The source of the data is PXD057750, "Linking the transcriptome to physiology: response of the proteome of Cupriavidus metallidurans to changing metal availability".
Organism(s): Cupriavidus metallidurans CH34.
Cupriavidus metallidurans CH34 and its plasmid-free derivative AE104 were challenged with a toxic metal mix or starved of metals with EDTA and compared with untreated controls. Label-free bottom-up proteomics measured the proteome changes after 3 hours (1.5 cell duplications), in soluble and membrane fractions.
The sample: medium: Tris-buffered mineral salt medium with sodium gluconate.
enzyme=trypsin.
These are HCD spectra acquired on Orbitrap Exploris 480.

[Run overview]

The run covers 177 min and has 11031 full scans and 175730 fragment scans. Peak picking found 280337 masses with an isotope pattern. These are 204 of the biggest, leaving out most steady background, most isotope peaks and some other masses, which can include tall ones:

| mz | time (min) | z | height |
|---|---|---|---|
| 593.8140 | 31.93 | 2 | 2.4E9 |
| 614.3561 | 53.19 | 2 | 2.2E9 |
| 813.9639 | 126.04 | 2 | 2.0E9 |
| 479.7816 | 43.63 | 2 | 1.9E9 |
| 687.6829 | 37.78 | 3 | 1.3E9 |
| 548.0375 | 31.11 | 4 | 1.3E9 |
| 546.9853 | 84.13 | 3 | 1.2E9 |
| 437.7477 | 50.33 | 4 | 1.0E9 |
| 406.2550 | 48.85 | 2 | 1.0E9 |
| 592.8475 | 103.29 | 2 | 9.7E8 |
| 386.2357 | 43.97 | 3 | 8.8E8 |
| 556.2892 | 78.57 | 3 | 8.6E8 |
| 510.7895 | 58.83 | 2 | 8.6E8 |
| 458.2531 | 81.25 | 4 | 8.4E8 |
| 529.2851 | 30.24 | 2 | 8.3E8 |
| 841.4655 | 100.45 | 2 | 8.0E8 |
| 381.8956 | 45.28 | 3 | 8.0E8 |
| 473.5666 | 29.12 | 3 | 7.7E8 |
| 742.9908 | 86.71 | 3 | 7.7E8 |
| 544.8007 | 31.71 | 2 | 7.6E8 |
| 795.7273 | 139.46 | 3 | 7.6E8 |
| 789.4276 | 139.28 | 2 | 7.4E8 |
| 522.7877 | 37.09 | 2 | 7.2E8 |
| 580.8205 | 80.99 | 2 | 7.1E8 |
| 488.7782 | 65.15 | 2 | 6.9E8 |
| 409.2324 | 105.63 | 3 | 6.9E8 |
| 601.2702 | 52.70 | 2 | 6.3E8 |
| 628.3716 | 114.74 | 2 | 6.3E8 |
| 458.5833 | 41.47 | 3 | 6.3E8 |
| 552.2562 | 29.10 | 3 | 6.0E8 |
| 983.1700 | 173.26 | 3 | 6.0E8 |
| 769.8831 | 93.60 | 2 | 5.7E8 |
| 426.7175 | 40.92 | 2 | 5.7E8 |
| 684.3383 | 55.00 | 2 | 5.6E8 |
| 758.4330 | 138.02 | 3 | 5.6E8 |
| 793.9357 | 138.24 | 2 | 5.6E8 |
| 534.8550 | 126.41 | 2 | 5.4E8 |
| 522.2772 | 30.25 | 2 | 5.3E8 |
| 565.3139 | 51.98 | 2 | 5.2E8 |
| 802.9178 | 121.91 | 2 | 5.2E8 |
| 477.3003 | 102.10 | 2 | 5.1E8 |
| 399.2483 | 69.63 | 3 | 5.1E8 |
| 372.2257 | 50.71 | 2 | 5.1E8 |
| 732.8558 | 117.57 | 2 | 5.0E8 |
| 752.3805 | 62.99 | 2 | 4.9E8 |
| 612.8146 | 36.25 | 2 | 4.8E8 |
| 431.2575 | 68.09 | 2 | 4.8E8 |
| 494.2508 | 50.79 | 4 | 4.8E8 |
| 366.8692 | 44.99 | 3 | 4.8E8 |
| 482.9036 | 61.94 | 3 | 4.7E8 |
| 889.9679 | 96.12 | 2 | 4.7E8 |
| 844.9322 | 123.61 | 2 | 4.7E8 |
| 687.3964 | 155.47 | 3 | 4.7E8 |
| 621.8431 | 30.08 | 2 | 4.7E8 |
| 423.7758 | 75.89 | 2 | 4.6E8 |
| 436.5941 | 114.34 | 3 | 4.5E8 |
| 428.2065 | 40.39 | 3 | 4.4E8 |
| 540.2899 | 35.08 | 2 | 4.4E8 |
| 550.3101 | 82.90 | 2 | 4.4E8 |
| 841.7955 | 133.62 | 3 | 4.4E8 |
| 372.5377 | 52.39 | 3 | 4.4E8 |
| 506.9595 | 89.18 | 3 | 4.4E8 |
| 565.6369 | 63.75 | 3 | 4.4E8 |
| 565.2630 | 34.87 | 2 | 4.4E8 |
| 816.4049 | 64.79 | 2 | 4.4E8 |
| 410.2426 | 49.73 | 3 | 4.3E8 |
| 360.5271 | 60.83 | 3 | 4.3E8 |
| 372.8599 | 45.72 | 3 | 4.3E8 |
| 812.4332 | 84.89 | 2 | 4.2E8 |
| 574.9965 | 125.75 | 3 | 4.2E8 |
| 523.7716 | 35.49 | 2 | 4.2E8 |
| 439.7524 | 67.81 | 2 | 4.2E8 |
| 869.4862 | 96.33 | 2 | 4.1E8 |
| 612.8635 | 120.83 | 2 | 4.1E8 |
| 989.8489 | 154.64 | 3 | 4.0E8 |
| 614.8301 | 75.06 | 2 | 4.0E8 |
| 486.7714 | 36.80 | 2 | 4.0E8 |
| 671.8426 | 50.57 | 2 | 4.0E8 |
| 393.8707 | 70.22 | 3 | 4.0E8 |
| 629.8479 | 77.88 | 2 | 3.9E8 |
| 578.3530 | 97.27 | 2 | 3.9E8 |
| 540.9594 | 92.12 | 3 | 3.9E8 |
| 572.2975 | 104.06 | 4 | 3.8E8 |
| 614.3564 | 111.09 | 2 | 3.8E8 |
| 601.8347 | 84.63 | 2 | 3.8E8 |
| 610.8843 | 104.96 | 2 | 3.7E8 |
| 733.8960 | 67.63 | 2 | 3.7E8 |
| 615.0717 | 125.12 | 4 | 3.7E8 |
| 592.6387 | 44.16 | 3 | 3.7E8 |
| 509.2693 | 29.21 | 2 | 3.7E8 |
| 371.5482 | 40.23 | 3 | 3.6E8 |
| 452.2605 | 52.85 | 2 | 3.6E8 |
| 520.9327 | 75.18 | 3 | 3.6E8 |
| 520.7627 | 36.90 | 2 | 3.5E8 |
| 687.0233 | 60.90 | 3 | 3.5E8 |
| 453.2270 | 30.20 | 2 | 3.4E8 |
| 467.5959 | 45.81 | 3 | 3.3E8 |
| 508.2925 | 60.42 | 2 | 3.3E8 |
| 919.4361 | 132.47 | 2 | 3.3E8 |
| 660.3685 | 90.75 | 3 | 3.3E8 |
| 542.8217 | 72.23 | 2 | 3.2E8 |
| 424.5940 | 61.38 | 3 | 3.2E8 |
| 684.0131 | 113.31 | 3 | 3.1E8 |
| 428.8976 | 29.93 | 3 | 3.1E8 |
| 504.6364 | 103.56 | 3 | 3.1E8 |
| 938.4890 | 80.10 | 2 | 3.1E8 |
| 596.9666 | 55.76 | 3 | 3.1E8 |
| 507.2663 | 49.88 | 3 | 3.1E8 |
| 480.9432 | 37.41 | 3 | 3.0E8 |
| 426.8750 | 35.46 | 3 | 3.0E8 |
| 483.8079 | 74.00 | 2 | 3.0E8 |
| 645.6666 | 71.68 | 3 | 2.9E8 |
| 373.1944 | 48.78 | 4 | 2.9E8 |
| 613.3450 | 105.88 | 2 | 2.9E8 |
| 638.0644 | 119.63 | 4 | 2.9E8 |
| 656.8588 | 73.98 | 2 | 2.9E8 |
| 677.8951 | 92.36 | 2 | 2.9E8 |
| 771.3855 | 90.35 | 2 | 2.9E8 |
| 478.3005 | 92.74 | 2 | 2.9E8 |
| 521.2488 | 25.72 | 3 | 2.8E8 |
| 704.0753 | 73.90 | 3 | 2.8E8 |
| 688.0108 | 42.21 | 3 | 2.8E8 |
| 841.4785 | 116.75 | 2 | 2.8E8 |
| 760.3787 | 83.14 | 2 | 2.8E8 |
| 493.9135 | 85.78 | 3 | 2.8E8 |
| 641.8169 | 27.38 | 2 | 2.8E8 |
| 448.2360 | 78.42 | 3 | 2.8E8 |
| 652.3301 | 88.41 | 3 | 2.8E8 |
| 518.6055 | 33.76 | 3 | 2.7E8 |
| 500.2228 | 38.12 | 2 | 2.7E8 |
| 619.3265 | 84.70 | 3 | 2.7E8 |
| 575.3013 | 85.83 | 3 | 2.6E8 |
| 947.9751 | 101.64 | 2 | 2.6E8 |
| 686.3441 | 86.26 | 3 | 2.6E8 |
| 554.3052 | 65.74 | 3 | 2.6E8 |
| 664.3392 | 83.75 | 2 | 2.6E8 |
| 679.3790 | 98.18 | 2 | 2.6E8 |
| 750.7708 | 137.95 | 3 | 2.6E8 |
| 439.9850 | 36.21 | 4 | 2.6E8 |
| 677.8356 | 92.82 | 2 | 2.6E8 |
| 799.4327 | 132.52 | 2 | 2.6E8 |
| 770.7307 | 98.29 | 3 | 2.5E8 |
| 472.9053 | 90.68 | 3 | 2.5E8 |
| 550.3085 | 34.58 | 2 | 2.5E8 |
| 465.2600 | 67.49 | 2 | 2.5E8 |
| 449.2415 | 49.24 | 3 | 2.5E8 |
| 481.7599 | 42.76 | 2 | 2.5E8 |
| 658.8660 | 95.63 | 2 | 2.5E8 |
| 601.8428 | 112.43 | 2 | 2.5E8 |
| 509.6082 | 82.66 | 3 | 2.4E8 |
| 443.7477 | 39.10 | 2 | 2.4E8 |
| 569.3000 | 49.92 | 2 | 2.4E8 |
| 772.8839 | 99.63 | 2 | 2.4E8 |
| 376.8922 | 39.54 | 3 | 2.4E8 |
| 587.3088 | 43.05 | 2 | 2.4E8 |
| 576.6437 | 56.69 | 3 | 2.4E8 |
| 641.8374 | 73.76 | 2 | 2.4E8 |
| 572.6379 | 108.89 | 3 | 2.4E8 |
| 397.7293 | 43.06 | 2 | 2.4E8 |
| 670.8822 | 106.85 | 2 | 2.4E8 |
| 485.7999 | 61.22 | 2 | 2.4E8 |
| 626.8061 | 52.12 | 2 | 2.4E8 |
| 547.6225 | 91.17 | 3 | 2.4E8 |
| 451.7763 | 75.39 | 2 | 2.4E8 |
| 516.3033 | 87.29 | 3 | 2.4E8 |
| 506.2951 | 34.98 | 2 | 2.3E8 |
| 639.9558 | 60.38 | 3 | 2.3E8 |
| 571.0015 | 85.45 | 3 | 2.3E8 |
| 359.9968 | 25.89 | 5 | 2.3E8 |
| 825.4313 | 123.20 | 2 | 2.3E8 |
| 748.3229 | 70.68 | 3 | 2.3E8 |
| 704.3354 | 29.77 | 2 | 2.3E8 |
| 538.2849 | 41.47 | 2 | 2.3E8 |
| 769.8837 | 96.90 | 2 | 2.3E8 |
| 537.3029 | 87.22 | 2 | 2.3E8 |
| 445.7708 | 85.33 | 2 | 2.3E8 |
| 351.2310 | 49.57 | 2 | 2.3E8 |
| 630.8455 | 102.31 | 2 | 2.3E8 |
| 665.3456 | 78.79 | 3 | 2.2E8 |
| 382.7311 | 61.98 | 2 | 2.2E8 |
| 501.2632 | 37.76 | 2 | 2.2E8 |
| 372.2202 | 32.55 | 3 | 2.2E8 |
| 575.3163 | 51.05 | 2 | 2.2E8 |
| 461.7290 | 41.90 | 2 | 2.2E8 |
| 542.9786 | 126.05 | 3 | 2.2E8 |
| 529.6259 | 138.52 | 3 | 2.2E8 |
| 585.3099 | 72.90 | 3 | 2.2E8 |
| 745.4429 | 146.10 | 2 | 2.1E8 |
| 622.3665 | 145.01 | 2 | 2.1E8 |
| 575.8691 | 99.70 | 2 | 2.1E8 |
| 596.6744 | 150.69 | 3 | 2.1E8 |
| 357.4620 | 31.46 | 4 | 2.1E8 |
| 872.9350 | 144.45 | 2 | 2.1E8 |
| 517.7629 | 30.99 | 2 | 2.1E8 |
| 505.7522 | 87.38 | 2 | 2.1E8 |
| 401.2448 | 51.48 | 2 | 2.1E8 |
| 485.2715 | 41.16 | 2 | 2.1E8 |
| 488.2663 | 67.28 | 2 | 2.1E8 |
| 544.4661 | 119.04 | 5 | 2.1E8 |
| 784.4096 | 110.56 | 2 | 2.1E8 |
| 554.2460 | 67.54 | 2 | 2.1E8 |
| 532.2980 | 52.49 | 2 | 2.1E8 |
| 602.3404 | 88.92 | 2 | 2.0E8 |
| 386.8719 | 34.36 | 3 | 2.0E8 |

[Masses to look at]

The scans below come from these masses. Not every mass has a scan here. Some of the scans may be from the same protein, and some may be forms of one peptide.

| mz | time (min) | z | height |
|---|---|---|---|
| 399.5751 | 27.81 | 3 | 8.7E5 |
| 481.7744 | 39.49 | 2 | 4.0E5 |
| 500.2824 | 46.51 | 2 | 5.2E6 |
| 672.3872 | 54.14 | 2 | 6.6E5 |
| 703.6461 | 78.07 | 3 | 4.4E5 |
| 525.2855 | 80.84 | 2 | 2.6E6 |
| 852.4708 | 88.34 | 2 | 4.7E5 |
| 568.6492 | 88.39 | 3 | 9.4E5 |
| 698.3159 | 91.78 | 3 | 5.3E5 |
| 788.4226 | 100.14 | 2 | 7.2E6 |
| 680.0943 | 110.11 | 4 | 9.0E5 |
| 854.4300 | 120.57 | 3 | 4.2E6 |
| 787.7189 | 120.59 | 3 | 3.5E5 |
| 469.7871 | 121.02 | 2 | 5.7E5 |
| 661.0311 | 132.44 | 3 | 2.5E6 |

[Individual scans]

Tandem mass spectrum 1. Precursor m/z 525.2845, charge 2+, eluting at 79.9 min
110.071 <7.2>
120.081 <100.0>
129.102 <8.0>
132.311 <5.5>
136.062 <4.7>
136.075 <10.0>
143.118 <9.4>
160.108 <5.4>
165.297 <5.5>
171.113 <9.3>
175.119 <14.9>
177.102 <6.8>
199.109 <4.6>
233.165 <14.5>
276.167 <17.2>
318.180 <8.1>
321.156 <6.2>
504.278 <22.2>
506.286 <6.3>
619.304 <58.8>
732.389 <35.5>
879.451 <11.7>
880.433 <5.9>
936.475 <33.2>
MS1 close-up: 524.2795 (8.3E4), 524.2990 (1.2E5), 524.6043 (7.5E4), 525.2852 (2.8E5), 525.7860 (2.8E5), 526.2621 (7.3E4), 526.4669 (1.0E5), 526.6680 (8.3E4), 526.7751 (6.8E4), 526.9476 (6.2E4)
Interpreted peaks:
- imm F, 120.081
- a2, 143.118
- b2, 171.113
- y1, 175.119
- y2, 276.167
- b3, 318.180
- y4, 504.278
- y5, 619.304
- y6, 732.389
- y7, 879.451
- y8, 936.475
Leading candidate: LGFIDVETR
Probability correct: 99%

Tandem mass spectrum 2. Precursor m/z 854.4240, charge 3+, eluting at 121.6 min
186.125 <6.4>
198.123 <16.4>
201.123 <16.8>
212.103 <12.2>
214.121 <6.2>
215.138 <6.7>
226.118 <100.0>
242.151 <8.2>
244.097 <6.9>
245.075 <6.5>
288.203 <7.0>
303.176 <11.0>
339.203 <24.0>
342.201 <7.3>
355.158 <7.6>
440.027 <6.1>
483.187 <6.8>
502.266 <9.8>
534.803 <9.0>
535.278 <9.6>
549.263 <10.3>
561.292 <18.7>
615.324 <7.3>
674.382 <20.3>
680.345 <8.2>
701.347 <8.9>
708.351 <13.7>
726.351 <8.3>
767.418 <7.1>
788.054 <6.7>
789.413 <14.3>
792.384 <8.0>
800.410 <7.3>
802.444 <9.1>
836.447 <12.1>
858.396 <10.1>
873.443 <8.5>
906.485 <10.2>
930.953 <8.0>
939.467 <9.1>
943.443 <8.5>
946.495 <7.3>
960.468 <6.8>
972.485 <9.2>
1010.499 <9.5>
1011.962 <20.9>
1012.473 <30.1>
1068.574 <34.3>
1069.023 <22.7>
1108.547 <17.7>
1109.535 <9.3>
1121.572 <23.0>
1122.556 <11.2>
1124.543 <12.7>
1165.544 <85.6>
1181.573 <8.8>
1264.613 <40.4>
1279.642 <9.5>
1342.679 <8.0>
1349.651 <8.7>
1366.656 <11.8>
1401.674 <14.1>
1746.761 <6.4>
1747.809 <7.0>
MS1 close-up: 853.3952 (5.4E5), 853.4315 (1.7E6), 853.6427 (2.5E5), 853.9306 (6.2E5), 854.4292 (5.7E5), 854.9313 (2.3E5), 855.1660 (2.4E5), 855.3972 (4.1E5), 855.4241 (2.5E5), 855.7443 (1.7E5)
Interpreted peaks:
- b2, 201.123
- int. PQI, 339.203
- int. PQIY, 502.266
- y5, 561.292
- y6, 674.382
- y13^2, 701.347
- y7, 789.413
- y18^2, 1011.962
- y10, 1108.547
- y11, 1165.544
- y12, 1264.613
- b11-18, 1279.642
- y13, 1401.674
- y16, 1746.761
Leading candidate: TVPQIYIDETHVGGFDDLSALDR
Probability correct: 90%

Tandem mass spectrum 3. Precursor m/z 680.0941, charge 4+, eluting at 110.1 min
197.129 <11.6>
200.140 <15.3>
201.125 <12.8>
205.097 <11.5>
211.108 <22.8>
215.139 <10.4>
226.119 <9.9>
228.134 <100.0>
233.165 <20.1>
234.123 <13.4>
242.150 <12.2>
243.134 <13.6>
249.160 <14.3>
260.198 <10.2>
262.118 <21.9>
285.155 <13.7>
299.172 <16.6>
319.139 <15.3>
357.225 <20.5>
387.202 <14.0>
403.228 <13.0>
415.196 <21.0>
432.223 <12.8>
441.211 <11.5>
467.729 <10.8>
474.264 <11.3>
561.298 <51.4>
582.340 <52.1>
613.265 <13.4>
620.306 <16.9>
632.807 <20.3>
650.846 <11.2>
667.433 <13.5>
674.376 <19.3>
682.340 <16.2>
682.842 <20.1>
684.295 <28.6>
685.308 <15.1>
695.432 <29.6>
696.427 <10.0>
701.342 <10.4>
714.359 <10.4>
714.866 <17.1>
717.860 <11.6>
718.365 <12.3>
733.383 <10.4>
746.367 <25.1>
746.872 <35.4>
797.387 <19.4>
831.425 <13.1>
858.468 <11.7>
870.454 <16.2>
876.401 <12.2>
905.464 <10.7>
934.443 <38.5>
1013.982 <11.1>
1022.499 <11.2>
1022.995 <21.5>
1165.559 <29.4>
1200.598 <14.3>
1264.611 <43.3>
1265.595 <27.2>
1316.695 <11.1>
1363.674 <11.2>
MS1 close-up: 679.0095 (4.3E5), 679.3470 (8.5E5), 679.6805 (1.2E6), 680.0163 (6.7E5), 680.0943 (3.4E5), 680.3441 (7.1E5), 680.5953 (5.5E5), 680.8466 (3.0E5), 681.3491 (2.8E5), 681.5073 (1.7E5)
Compared with scan 2, the neutral mass is about 156.10 Da heavier. Shared peaks include that scan's y5, y6, y11, y12 and y13^2. Moved by the same mass: scan 2's b2 to 357.225 (b3 here).
Interpreted peaks:
- int. GGF, 262.118
- b3, 357.225
- y3, 403.228
- y4, 474.264
- y5, 561.298
- b5, 582.340
- y12^2, 632.807
- y6, 674.376
- b6, 695.432
- y13^2, 701.342
- b12-18^2, 718.365
- b7, 858.468
- b18-17^2, 1013.982
- b18^2, 1022.499
- b18^2 M+1, 1022.995
- y11, 1165.559
- y12, 1264.611
- b11, 1316.695
Leading candidate: RTVPQIYIDETHVGGFDDLSALDR
Probability correct: 90%
Further peaks fit a co-eluting peptide: LNFGIGAVGSSVHLAGDM(ox)FK (3+, m/z 679.35): b2 228.134, b4 432.223, y5 613.265, y7 797.387, y8 934.443, y13 1363.674

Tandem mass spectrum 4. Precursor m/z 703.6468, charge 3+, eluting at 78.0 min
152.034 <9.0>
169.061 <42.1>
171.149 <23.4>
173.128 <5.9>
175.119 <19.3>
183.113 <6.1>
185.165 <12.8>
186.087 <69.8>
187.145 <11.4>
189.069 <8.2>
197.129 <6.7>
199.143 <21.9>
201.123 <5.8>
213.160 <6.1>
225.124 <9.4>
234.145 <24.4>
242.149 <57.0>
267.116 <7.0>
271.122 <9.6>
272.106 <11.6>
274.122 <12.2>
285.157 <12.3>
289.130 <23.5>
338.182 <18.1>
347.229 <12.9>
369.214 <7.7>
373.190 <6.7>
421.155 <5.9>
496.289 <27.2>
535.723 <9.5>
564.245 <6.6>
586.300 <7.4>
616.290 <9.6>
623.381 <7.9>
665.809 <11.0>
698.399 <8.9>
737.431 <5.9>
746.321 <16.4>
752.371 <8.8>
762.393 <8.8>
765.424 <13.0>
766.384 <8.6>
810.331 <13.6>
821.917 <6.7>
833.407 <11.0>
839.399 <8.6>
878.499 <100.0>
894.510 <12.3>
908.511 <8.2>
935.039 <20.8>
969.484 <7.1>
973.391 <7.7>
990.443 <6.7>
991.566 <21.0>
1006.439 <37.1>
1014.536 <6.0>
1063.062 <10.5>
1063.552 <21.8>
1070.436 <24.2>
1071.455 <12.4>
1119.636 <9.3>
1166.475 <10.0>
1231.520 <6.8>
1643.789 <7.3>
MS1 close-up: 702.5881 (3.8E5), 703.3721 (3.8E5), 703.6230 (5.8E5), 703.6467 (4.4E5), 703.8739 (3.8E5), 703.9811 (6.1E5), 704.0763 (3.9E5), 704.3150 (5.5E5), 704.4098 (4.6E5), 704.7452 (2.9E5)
Interpreted peaks:
- a2, 171.149
- y1, 175.119
- b2, 199.143
- y8^2, 535.723
- y6-64, 746.321
- b7-18, 762.393
- y6, 810.331
- y7, 973.391
- y8-64, 1006.439
- y8, 1070.436
- y9-64, 1166.475
Leading candidate: VVMYSTVVC(cam)PYC(cam)QM(ox)AER
Probability correct: 90%

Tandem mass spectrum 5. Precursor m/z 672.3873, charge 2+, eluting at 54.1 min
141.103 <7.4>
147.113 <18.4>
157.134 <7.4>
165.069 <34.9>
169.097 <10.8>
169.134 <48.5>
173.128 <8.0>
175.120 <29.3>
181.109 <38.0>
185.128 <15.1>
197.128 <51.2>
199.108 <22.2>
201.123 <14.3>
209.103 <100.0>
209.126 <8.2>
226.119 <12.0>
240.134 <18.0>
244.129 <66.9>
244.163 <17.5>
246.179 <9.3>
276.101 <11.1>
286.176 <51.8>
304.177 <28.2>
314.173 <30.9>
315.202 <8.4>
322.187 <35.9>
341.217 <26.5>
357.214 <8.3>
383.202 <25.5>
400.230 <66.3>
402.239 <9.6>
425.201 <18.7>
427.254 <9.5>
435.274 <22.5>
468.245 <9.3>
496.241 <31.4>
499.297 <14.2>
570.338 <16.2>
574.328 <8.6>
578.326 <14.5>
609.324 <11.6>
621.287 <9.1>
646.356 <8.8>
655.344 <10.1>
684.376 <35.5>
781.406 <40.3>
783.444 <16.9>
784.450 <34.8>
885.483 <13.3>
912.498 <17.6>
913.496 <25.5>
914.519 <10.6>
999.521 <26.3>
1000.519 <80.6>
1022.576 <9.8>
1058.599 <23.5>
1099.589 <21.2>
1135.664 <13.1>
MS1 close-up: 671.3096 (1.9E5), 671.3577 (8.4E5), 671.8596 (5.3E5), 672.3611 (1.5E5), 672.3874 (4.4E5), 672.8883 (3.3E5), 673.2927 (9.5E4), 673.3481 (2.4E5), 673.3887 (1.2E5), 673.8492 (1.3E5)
Interpreted peaks:
- a2, 181.109
- b2, 209.103
- y3, 286.176
- b3-18, 304.177
- b3, 322.187
- y4, 357.214
- int. PPTE, 425.201
- b4, 435.274
- y5-18, 468.245
- int. PPTEA, 496.241
- b11^2, 578.326
- y8, 781.406
- y10, 1022.576
- b10, 1058.599
- y11, 1135.664
Leading candidate: HAILKPPTEAPVA
Probability correct: 99%
Further peaks fit a co-eluting peptide: SGVVSEVNAVPGAR (2+, m/z 671.36): y1 175.120, b3 244.129, y4 400.230, y5 499.297, y6 570.338, y7 684.376, y8 783.444, y10 999.521

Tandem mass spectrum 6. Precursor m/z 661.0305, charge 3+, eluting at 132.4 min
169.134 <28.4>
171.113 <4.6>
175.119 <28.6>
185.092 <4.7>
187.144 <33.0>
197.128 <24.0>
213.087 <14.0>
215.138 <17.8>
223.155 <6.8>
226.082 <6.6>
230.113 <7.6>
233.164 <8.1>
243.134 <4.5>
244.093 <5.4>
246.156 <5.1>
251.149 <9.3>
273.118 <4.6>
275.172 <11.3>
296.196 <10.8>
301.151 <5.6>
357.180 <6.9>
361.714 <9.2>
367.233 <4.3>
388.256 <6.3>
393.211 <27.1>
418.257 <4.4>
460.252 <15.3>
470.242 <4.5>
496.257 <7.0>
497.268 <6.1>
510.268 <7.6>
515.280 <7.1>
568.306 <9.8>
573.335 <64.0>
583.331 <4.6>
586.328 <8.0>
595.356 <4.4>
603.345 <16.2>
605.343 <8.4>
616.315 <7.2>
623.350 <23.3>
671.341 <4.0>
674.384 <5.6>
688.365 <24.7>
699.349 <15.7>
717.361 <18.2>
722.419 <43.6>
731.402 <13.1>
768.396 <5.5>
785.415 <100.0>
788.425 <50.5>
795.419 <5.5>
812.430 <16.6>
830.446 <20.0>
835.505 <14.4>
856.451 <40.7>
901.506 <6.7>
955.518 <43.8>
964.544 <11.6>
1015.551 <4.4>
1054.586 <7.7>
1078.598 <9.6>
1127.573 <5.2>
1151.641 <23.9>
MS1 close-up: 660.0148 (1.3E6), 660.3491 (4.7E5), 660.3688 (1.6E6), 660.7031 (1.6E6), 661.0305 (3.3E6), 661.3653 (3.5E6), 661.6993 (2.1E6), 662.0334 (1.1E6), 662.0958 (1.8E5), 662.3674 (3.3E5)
Interpreted peaks:
- int. VA, 171.113
- y1, 175.119
- int. PD-28, 185.092
- a2, 187.144
- b2-18, 197.128
- int. PD, 213.087
- b2, 215.138
- int. TQ, 230.113
- y2-17, 273.118
- int. PVV, 296.196
- int. TQA, 301.151
- int. PVVA, 367.233
- y7^2, 393.211
- y4, 460.252
- b5-18, 497.268
- b5, 515.280
- b6-18, 568.306
- y5, 573.335
- b6, 586.328
- y6-17, 671.341
- y6, 688.365
- b7-18, 699.349
- b7, 717.361
- y7-17, 768.396
- y7, 785.415
- b8-18, 812.430
- b8, 830.446
- y8, 856.451
- y9, 955.518
- y10, 1054.586
- y11, 1151.641
Leading candidate: TLTQAAMLPVVAPDLGIDR
Probability correct: 99%
Further peaks fit a co-eluting peptide: HLGTTIVIENLGGAGGTIGAK (3+, m/z 660.37): b2 251.149, y3 275.172, y4 388.256, b5 510.268, y7 603.345, b6 623.350, y8 674.384, b7 722.419, y9 731.402, y10 788.425, b8 835.505, y11 901.506, b9 964.544, y12 1015.551

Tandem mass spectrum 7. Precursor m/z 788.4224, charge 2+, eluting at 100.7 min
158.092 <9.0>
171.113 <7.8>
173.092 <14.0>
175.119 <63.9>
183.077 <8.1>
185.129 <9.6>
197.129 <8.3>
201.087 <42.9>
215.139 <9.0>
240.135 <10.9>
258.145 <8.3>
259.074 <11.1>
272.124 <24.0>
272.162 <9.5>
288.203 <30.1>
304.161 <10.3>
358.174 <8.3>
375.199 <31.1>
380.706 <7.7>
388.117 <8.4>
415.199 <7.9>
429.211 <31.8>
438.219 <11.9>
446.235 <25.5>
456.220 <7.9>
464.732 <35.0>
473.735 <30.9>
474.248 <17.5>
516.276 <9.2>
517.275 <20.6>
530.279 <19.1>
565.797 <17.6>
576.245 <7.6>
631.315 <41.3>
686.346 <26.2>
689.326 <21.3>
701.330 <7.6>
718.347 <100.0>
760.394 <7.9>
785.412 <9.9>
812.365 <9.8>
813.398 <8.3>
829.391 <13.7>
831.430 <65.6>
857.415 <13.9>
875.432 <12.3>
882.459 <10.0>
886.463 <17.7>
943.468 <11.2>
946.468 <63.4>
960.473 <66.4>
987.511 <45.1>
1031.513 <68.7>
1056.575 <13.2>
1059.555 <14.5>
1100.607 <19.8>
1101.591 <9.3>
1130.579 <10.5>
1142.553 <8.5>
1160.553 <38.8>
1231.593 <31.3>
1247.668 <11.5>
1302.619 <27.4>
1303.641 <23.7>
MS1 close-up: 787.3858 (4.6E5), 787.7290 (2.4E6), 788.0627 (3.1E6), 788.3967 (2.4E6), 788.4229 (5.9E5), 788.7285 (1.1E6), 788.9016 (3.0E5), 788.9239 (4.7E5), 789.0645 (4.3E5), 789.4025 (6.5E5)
Interpreted peaks:
- y1-17, 158.092
- b2, 171.113
- y1, 175.119
- b3-18, 240.135
- b3, 258.145
- y2, 288.203
- y6, 686.346
- y7, 785.412
- y8, 886.463
- y9, 987.511
- y11, 1247.668
Leading candidate: LGSAFITTVPDADLR
Probability correct: 99%
Further peaks fit a co-eluting peptide: M(ox)NKGELVSAIAAEAELSNAAAER (3+, m/z 787.73): y2 304.161, y3 375.199, y4 446.235, y5 517.275, b5 576.245, y6 631.315, b6 689.326, y7 718.347, y8 831.430, b8 875.432, b9 946.468, y9 960.473, y10 1031.513, b10 1059.555, y11 1160.553, y12 1231.593

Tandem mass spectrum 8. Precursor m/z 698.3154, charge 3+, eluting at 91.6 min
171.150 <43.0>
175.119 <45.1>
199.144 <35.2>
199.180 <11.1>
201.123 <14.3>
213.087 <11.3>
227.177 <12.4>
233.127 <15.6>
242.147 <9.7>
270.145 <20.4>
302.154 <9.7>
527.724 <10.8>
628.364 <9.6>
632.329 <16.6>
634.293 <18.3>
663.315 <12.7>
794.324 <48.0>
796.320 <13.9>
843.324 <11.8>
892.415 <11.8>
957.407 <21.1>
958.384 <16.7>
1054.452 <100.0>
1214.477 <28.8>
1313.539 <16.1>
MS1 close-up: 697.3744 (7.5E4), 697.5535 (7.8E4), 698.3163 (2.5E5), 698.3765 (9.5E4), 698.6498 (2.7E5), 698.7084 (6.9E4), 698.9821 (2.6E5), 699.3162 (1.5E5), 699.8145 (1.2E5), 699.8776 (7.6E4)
Compared with scan 4, this peptide measures about 15.99 Da lighter. Recurring here: scan 4's b2 and y1. Moved by the same mass, divided by the ion's charge: scan 4's y6 to 794.324, y7 to 957.407, y8 to 1054.452, y8^2 to 527.724.
Interpreted peaks:
- a2, 171.150
- y1, 175.119
- b2, 199.144
- int. TV, 201.123
- y8^2, 527.724
- y5, 634.293
- b6-18, 663.315
- y6, 794.324
- y7, 957.407
- y8, 1054.452
- y9, 1214.477
- y10, 1313.539
Leading candidate: VVMYSTVVC(cam)PYC(cam)QMAER
Probability correct: 99%

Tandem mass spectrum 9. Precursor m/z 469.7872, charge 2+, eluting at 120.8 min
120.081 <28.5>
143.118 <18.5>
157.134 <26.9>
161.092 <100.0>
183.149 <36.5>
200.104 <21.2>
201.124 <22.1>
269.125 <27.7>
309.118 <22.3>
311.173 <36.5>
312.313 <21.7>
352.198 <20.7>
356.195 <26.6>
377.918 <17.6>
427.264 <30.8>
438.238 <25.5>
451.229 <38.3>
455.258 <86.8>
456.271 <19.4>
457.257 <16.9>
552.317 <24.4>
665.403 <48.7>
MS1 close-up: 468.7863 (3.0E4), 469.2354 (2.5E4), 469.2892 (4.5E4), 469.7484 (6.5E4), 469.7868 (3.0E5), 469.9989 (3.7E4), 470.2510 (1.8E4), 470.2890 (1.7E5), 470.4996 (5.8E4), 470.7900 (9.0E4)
Interpreted peaks:
- y2, 161.092
- b4, 356.195
- b5-17, 438.238
- b5, 455.258
- b6, 552.317
- b7, 665.403
Leading candidate: QGGLVPLLAA
Probability correct: 99%

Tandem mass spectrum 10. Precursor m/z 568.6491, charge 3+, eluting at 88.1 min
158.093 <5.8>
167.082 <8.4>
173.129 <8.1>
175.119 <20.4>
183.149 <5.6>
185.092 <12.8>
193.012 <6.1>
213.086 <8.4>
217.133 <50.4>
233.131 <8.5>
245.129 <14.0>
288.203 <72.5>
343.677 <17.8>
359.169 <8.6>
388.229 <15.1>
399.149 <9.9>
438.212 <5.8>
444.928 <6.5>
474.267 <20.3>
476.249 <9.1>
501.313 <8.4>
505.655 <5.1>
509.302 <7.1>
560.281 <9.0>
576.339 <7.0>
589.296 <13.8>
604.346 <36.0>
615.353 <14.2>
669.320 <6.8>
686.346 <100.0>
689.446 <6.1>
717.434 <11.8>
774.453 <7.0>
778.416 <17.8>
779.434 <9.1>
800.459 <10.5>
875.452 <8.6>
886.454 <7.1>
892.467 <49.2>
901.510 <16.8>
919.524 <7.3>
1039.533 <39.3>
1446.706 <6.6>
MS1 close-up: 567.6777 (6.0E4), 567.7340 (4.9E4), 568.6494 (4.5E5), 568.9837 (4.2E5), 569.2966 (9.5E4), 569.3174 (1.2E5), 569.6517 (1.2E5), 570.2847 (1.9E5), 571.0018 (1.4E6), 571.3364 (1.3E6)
Relative to scan 7, this peptide measures about 128.10 Da heavier. Shared peaks include that scan's y1, y2, y6 and y8.
Interpreted peaks:
- y1-17, 158.093
- y1, 175.119
- int. PD-28, 185.092
- int. PD, 213.086
- y2, 288.203
- y6^2, 343.677
- int. PDAD, 399.149
- y4, 474.267
- y5, 589.296
- b6, 604.346
- y6-17, 669.320
- y6, 686.346
- b7, 717.434
- b8-18, 800.459
- y8, 886.454
- b9-18, 901.510
- b9, 919.524
Leading candidate: KLGSAFITTVPDADLR
Probability correct: 99%

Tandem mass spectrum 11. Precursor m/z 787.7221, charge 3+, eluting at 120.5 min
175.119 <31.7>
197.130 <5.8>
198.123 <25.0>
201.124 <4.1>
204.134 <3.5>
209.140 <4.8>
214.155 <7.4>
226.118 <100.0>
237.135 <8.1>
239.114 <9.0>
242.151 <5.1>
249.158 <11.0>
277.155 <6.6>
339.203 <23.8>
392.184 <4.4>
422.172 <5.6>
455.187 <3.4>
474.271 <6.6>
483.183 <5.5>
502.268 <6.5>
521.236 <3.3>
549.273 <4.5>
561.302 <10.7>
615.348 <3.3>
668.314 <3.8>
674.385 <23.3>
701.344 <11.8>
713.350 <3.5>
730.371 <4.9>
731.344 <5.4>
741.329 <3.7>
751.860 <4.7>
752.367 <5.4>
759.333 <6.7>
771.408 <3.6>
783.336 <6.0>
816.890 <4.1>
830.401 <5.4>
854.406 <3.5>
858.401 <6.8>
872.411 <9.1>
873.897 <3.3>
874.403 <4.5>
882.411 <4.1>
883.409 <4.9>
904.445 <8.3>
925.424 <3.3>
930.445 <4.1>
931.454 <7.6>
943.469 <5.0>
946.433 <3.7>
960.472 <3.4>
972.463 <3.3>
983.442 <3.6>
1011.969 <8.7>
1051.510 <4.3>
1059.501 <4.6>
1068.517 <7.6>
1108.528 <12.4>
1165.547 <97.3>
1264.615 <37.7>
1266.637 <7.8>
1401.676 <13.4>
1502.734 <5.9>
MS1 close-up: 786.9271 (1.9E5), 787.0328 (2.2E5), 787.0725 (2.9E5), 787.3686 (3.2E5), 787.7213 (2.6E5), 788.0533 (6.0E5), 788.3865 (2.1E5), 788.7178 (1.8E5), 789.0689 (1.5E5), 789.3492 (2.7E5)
Compared with scan 2, this peptide measures about 200.11 Da lighter. Recurring here: scan 2's y5, y6, y10, y11, y12, y13, y13^2 and y18^2.
Interpreted peaks:
- y1, 175.119
- a2, 198.123
- int. LS, 201.124
- int. HV-28, 209.140
- int. QI-28, 214.155
- b2, 226.118
- int. HV, 237.135
- int. TH, 239.114
- int. QI, 242.151
- int. IY-28, 249.158
- int. IY, 277.155
- b3, 339.203
- int. YID, 392.184
- y4, 474.271
- int. DETH, 483.183
- b4, 502.268
- b9^2, 549.273
- y5, 561.302
- b5, 615.348
- y6, 674.385
- y13^2, 701.344
- b6-17, 713.350
- b6, 730.371
- y14^2, 751.860
- y14^2 M+1, 752.367
- y7-18, 771.408
- y16^2, 873.897
- y16^2 M+1, 874.403
- y8, 904.445
- y17^2, 930.445
- b8, 960.472
- y18^2, 1011.969
- y9, 1051.510
- y19-18^2, 1059.501
- y19^2, 1068.517
- y10, 1108.528
- y11, 1165.547
- y12, 1264.615
- y13, 1401.676
- y14, 1502.734
Leading candidate: PQIYIDETHVGGFDDLSALDR
Probability correct: 90%

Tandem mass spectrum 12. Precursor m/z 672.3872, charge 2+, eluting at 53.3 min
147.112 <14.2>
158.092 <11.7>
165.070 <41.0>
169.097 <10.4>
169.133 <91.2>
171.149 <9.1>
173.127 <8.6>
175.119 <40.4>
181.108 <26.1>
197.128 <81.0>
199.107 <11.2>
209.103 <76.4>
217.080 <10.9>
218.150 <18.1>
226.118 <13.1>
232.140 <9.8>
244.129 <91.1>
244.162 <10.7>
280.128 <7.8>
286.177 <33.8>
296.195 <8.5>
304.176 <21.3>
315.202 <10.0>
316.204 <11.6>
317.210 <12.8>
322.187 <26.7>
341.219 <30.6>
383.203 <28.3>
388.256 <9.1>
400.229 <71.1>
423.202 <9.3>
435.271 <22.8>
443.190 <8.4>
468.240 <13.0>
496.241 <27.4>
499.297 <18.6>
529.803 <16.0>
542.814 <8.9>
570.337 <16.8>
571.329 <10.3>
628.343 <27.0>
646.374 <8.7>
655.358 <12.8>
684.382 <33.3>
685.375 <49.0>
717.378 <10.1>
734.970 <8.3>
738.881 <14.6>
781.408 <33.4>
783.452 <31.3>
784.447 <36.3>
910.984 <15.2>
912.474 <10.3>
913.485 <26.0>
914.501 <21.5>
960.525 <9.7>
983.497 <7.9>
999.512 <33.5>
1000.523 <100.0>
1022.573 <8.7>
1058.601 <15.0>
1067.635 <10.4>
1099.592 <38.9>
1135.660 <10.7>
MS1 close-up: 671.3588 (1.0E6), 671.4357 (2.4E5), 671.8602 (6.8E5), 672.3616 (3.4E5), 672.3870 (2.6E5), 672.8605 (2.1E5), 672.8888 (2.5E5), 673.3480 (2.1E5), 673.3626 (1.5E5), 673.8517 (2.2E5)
Same precursor as scan 5. The peaks in common include that scan's b2, b3, b4, b10, y3 and y8.
Interpreted peaks:
- a2, 181.108
- b2, 209.103
- y3, 286.177
- b3-18, 304.176
- b3, 322.187
- b4, 435.271
- y5-18, 468.240
- b10^2, 529.803
- y8, 781.408
- b10, 1058.601
Leading candidate: HAILKPPTEAPVA
Probability correct: 90%
Further peaks fit a co-eluting peptide: SGVVSEVNAVPGAR (2+, m/z 671.36): y1 175.119, b3 244.129, y4 400.229, y5 499.297, y6 570.337, y7 684.382

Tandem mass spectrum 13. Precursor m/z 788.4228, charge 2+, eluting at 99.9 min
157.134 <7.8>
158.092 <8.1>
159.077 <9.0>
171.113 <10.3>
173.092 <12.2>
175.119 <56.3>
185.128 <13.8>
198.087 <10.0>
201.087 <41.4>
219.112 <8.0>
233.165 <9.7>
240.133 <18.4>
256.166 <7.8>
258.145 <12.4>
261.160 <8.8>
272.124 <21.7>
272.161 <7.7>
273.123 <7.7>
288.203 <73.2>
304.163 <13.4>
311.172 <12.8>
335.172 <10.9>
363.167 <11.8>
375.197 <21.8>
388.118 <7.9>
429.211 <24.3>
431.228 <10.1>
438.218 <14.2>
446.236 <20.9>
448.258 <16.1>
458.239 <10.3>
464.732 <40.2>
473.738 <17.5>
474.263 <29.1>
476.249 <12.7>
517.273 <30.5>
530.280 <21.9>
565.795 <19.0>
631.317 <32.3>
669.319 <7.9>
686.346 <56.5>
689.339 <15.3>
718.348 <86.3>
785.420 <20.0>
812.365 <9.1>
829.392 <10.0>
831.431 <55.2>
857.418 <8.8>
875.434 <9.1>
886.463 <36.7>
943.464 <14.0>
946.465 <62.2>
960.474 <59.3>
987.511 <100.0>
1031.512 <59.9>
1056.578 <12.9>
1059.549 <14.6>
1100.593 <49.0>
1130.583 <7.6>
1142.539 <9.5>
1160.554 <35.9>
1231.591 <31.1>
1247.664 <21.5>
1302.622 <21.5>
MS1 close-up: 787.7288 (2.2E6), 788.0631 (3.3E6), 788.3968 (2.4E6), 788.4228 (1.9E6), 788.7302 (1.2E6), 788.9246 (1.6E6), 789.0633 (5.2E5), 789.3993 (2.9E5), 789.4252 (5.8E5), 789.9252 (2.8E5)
The same precursor as scan 7. The peaks in common include that scan's b3, y1, y2, y6, y7, y8, y9 and y11.
Interpreted peaks:
- y1-17, 158.092
- b2, 171.113
- y1, 175.119
- b3-18, 240.133
- b3, 258.145
- y2, 288.203
- b4-18, 311.172
- int. GSAF, 363.167
- a5, 448.258
- b5-18, 458.239
- y4, 474.263
- b5, 476.249
- y6-17, 669.319
- y6, 686.346
- y7, 785.420
- y8, 886.463
- y9, 987.511
- y10, 1100.593
- y11, 1247.664
Leading candidate: LGSAFITTVPDADLR
Probability correct: 99%
Further peaks fit a co-eluting peptide: M(ox)NKGELVSAIAAEAELSNAAAER (3+, m/z 787.73): y2 304.163, y3 375.197, y4 446.236, y5 517.273, y6 631.317, y7 718.348, y8 831.431, b8 875.434, b9 946.465, y9 960.474, y10 1031.512, b10 1059.549, b11 1130.583, y11 1160.554, y12 1231.591, y13 1302.622

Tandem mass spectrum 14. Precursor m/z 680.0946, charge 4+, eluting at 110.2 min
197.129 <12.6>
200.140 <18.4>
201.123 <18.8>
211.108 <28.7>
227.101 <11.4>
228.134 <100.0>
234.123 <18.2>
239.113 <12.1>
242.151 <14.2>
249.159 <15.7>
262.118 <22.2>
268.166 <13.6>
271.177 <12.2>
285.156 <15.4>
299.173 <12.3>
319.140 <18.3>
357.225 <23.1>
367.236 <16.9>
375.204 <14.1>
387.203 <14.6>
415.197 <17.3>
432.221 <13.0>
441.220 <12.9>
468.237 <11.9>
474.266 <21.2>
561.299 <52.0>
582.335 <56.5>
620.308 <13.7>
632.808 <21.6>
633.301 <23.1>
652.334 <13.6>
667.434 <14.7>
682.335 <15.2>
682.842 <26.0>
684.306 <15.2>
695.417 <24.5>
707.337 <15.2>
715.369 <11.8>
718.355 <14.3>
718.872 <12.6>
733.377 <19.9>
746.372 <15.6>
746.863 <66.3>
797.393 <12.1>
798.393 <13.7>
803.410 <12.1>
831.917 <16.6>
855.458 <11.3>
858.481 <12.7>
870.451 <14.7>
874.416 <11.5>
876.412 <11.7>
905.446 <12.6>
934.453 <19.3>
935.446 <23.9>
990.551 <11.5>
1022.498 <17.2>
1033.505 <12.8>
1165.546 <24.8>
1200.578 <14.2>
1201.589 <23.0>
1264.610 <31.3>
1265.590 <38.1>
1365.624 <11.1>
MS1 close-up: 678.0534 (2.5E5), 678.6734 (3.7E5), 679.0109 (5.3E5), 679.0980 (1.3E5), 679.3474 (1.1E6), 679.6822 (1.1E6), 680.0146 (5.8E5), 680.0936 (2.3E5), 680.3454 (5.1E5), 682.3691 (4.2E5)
The same precursor as scan 3 and at about the same time. The peaks in common include scan 3's b6, b7, b18^2, y4, y5, y11, y12 and y12^2.
Interpreted peaks:
- int. GGF, 262.118
- b3, 357.225
- y4, 474.266
- y5, 561.299
- b5, 582.335
- y12^2, 632.808
- b6, 695.417
- b7, 858.481
- b18^2, 1022.498
- y11, 1165.546
- y12, 1264.610
Leading candidate: RTVPQIYIDETHVGGFDDLSALDR
Probability correct: 90%
Further peaks fit a co-eluting peptide: LNFGIGAVGSSVHLAGDM(ox)FK (3+, m/z 679.35): b2 228.134, b3 375.204, b4 432.221, y6 684.306, y9 1033.505

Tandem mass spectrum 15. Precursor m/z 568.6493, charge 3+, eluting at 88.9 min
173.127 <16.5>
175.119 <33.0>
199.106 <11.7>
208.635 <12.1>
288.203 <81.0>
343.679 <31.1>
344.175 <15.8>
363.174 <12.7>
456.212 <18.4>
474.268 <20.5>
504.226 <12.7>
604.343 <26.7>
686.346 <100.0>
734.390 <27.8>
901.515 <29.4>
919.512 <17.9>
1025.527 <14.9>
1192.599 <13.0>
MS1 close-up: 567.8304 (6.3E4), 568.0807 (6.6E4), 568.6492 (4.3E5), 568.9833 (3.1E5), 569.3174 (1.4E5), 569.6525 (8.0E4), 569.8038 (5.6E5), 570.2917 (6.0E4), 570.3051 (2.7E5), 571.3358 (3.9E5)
Same precursor as scan 10. Shared peaks include scan 10's b6, b9, y1, y2, y4, y6 and y6^2.
Interpreted peaks:
- y1, 175.119
- y2, 288.203
- y6^2, 343.679
- y4, 474.268
- b6, 604.343
- y6, 686.346
- b9-18, 901.515
- b9, 919.512
Leading candidate: KLGSAFITTVPDADLR
Probability correct: 90%

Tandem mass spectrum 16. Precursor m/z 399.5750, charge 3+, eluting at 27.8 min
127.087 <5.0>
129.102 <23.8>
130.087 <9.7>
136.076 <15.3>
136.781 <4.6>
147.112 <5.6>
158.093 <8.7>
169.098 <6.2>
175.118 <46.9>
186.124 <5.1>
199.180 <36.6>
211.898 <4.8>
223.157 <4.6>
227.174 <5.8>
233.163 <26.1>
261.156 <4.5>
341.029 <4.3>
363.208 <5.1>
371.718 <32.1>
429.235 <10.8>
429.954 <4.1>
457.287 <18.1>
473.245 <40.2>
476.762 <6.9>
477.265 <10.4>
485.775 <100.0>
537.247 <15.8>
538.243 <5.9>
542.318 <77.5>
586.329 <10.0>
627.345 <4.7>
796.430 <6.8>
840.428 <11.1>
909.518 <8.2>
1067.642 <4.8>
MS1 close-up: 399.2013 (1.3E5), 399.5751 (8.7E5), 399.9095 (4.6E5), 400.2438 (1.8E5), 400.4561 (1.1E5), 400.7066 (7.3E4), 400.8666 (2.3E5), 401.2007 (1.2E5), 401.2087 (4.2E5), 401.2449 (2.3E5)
Interpreted peaks:
- y1-17, 158.093
- y1, 175.118
- int. GK, 186.124
- a2, 199.180
- b2, 227.174
- y6-17^2, 363.208
- y6^2, 371.718
- y7^2, 429.235
- y4, 457.287
- y8-18^2, 476.762
- y8-17^2, 477.265
- y8^2, 485.775
- y9^2, 542.318
- y5, 586.329
- y7-17, 840.428
Leading candidate: ILIDREPGKR
Probability correct: 99%

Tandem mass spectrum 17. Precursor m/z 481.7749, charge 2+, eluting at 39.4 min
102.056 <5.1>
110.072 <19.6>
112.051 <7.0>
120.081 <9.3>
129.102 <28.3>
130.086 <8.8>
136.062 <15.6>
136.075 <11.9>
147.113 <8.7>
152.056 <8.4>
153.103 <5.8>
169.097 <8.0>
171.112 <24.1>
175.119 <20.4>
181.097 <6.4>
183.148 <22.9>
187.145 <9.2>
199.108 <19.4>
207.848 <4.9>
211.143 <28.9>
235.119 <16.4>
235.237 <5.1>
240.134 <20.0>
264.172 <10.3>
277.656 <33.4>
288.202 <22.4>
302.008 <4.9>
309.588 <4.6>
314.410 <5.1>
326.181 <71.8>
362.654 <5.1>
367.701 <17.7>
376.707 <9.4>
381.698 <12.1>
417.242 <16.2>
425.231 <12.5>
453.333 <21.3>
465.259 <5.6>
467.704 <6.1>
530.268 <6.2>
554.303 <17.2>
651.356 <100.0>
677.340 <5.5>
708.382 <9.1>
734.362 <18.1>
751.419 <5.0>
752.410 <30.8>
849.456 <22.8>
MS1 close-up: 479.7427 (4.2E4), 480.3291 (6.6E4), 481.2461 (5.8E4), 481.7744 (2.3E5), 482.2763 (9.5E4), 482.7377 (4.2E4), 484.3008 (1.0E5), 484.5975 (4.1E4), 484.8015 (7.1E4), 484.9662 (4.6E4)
Interpreted peaks: no ion series assigned
Leading candidate: none found

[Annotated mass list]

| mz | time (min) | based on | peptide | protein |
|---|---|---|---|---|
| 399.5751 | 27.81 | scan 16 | ILIDREPGKR | grxC |
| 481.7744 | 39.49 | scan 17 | unlabelled | - |
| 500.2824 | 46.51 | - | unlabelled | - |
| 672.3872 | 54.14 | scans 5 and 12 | HAILKPPTEAPVA | aroB |
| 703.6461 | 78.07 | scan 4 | VVMYSTVVC(cam)PYC(cam)QM(ox)AER | grxC |
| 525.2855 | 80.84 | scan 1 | LGFIDVETR | aroB |
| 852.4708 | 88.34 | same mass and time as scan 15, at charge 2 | KLGSAFITTVPDADLR | aroB |
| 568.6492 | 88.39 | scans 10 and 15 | KLGSAFITTVPDADLR | aroB |
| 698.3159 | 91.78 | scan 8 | VVMYSTVVC(cam)PYC(cam)QMAER | grxC |
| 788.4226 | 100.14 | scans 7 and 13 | LGSAFITTVPDADLR | aroB |
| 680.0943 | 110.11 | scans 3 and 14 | RTVPQIYIDETHVGGFDDLSALDR | grxC |
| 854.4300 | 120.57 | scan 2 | TVPQIYIDETHVGGFDDLSALDR | grxC |
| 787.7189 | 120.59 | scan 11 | PQIYIDETHVGGFDDLSALDR | grxC |
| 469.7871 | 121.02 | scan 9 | QGGLVPLLAA | grxC |
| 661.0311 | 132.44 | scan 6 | TLTQAAMLPVVAPDLGIDR | aroB |

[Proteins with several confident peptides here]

- Scans 1, 5, 6, 7, 10, 12, 13 and 15: 5 peptides of 3-dehydroquinate synthase (aroB, Q1LI88). These scans cover residues 282-290, 295-313, 336-351 and 356-368 of its 368 residues.
- Scans 2, 3, 4, 8, 9, 11, 14 and 16: 6 peptides of Glutaredoxin (grxC, Q1LRT8). These scans cover residues 4-20, 33-42 and 52-85 of its 85 residues.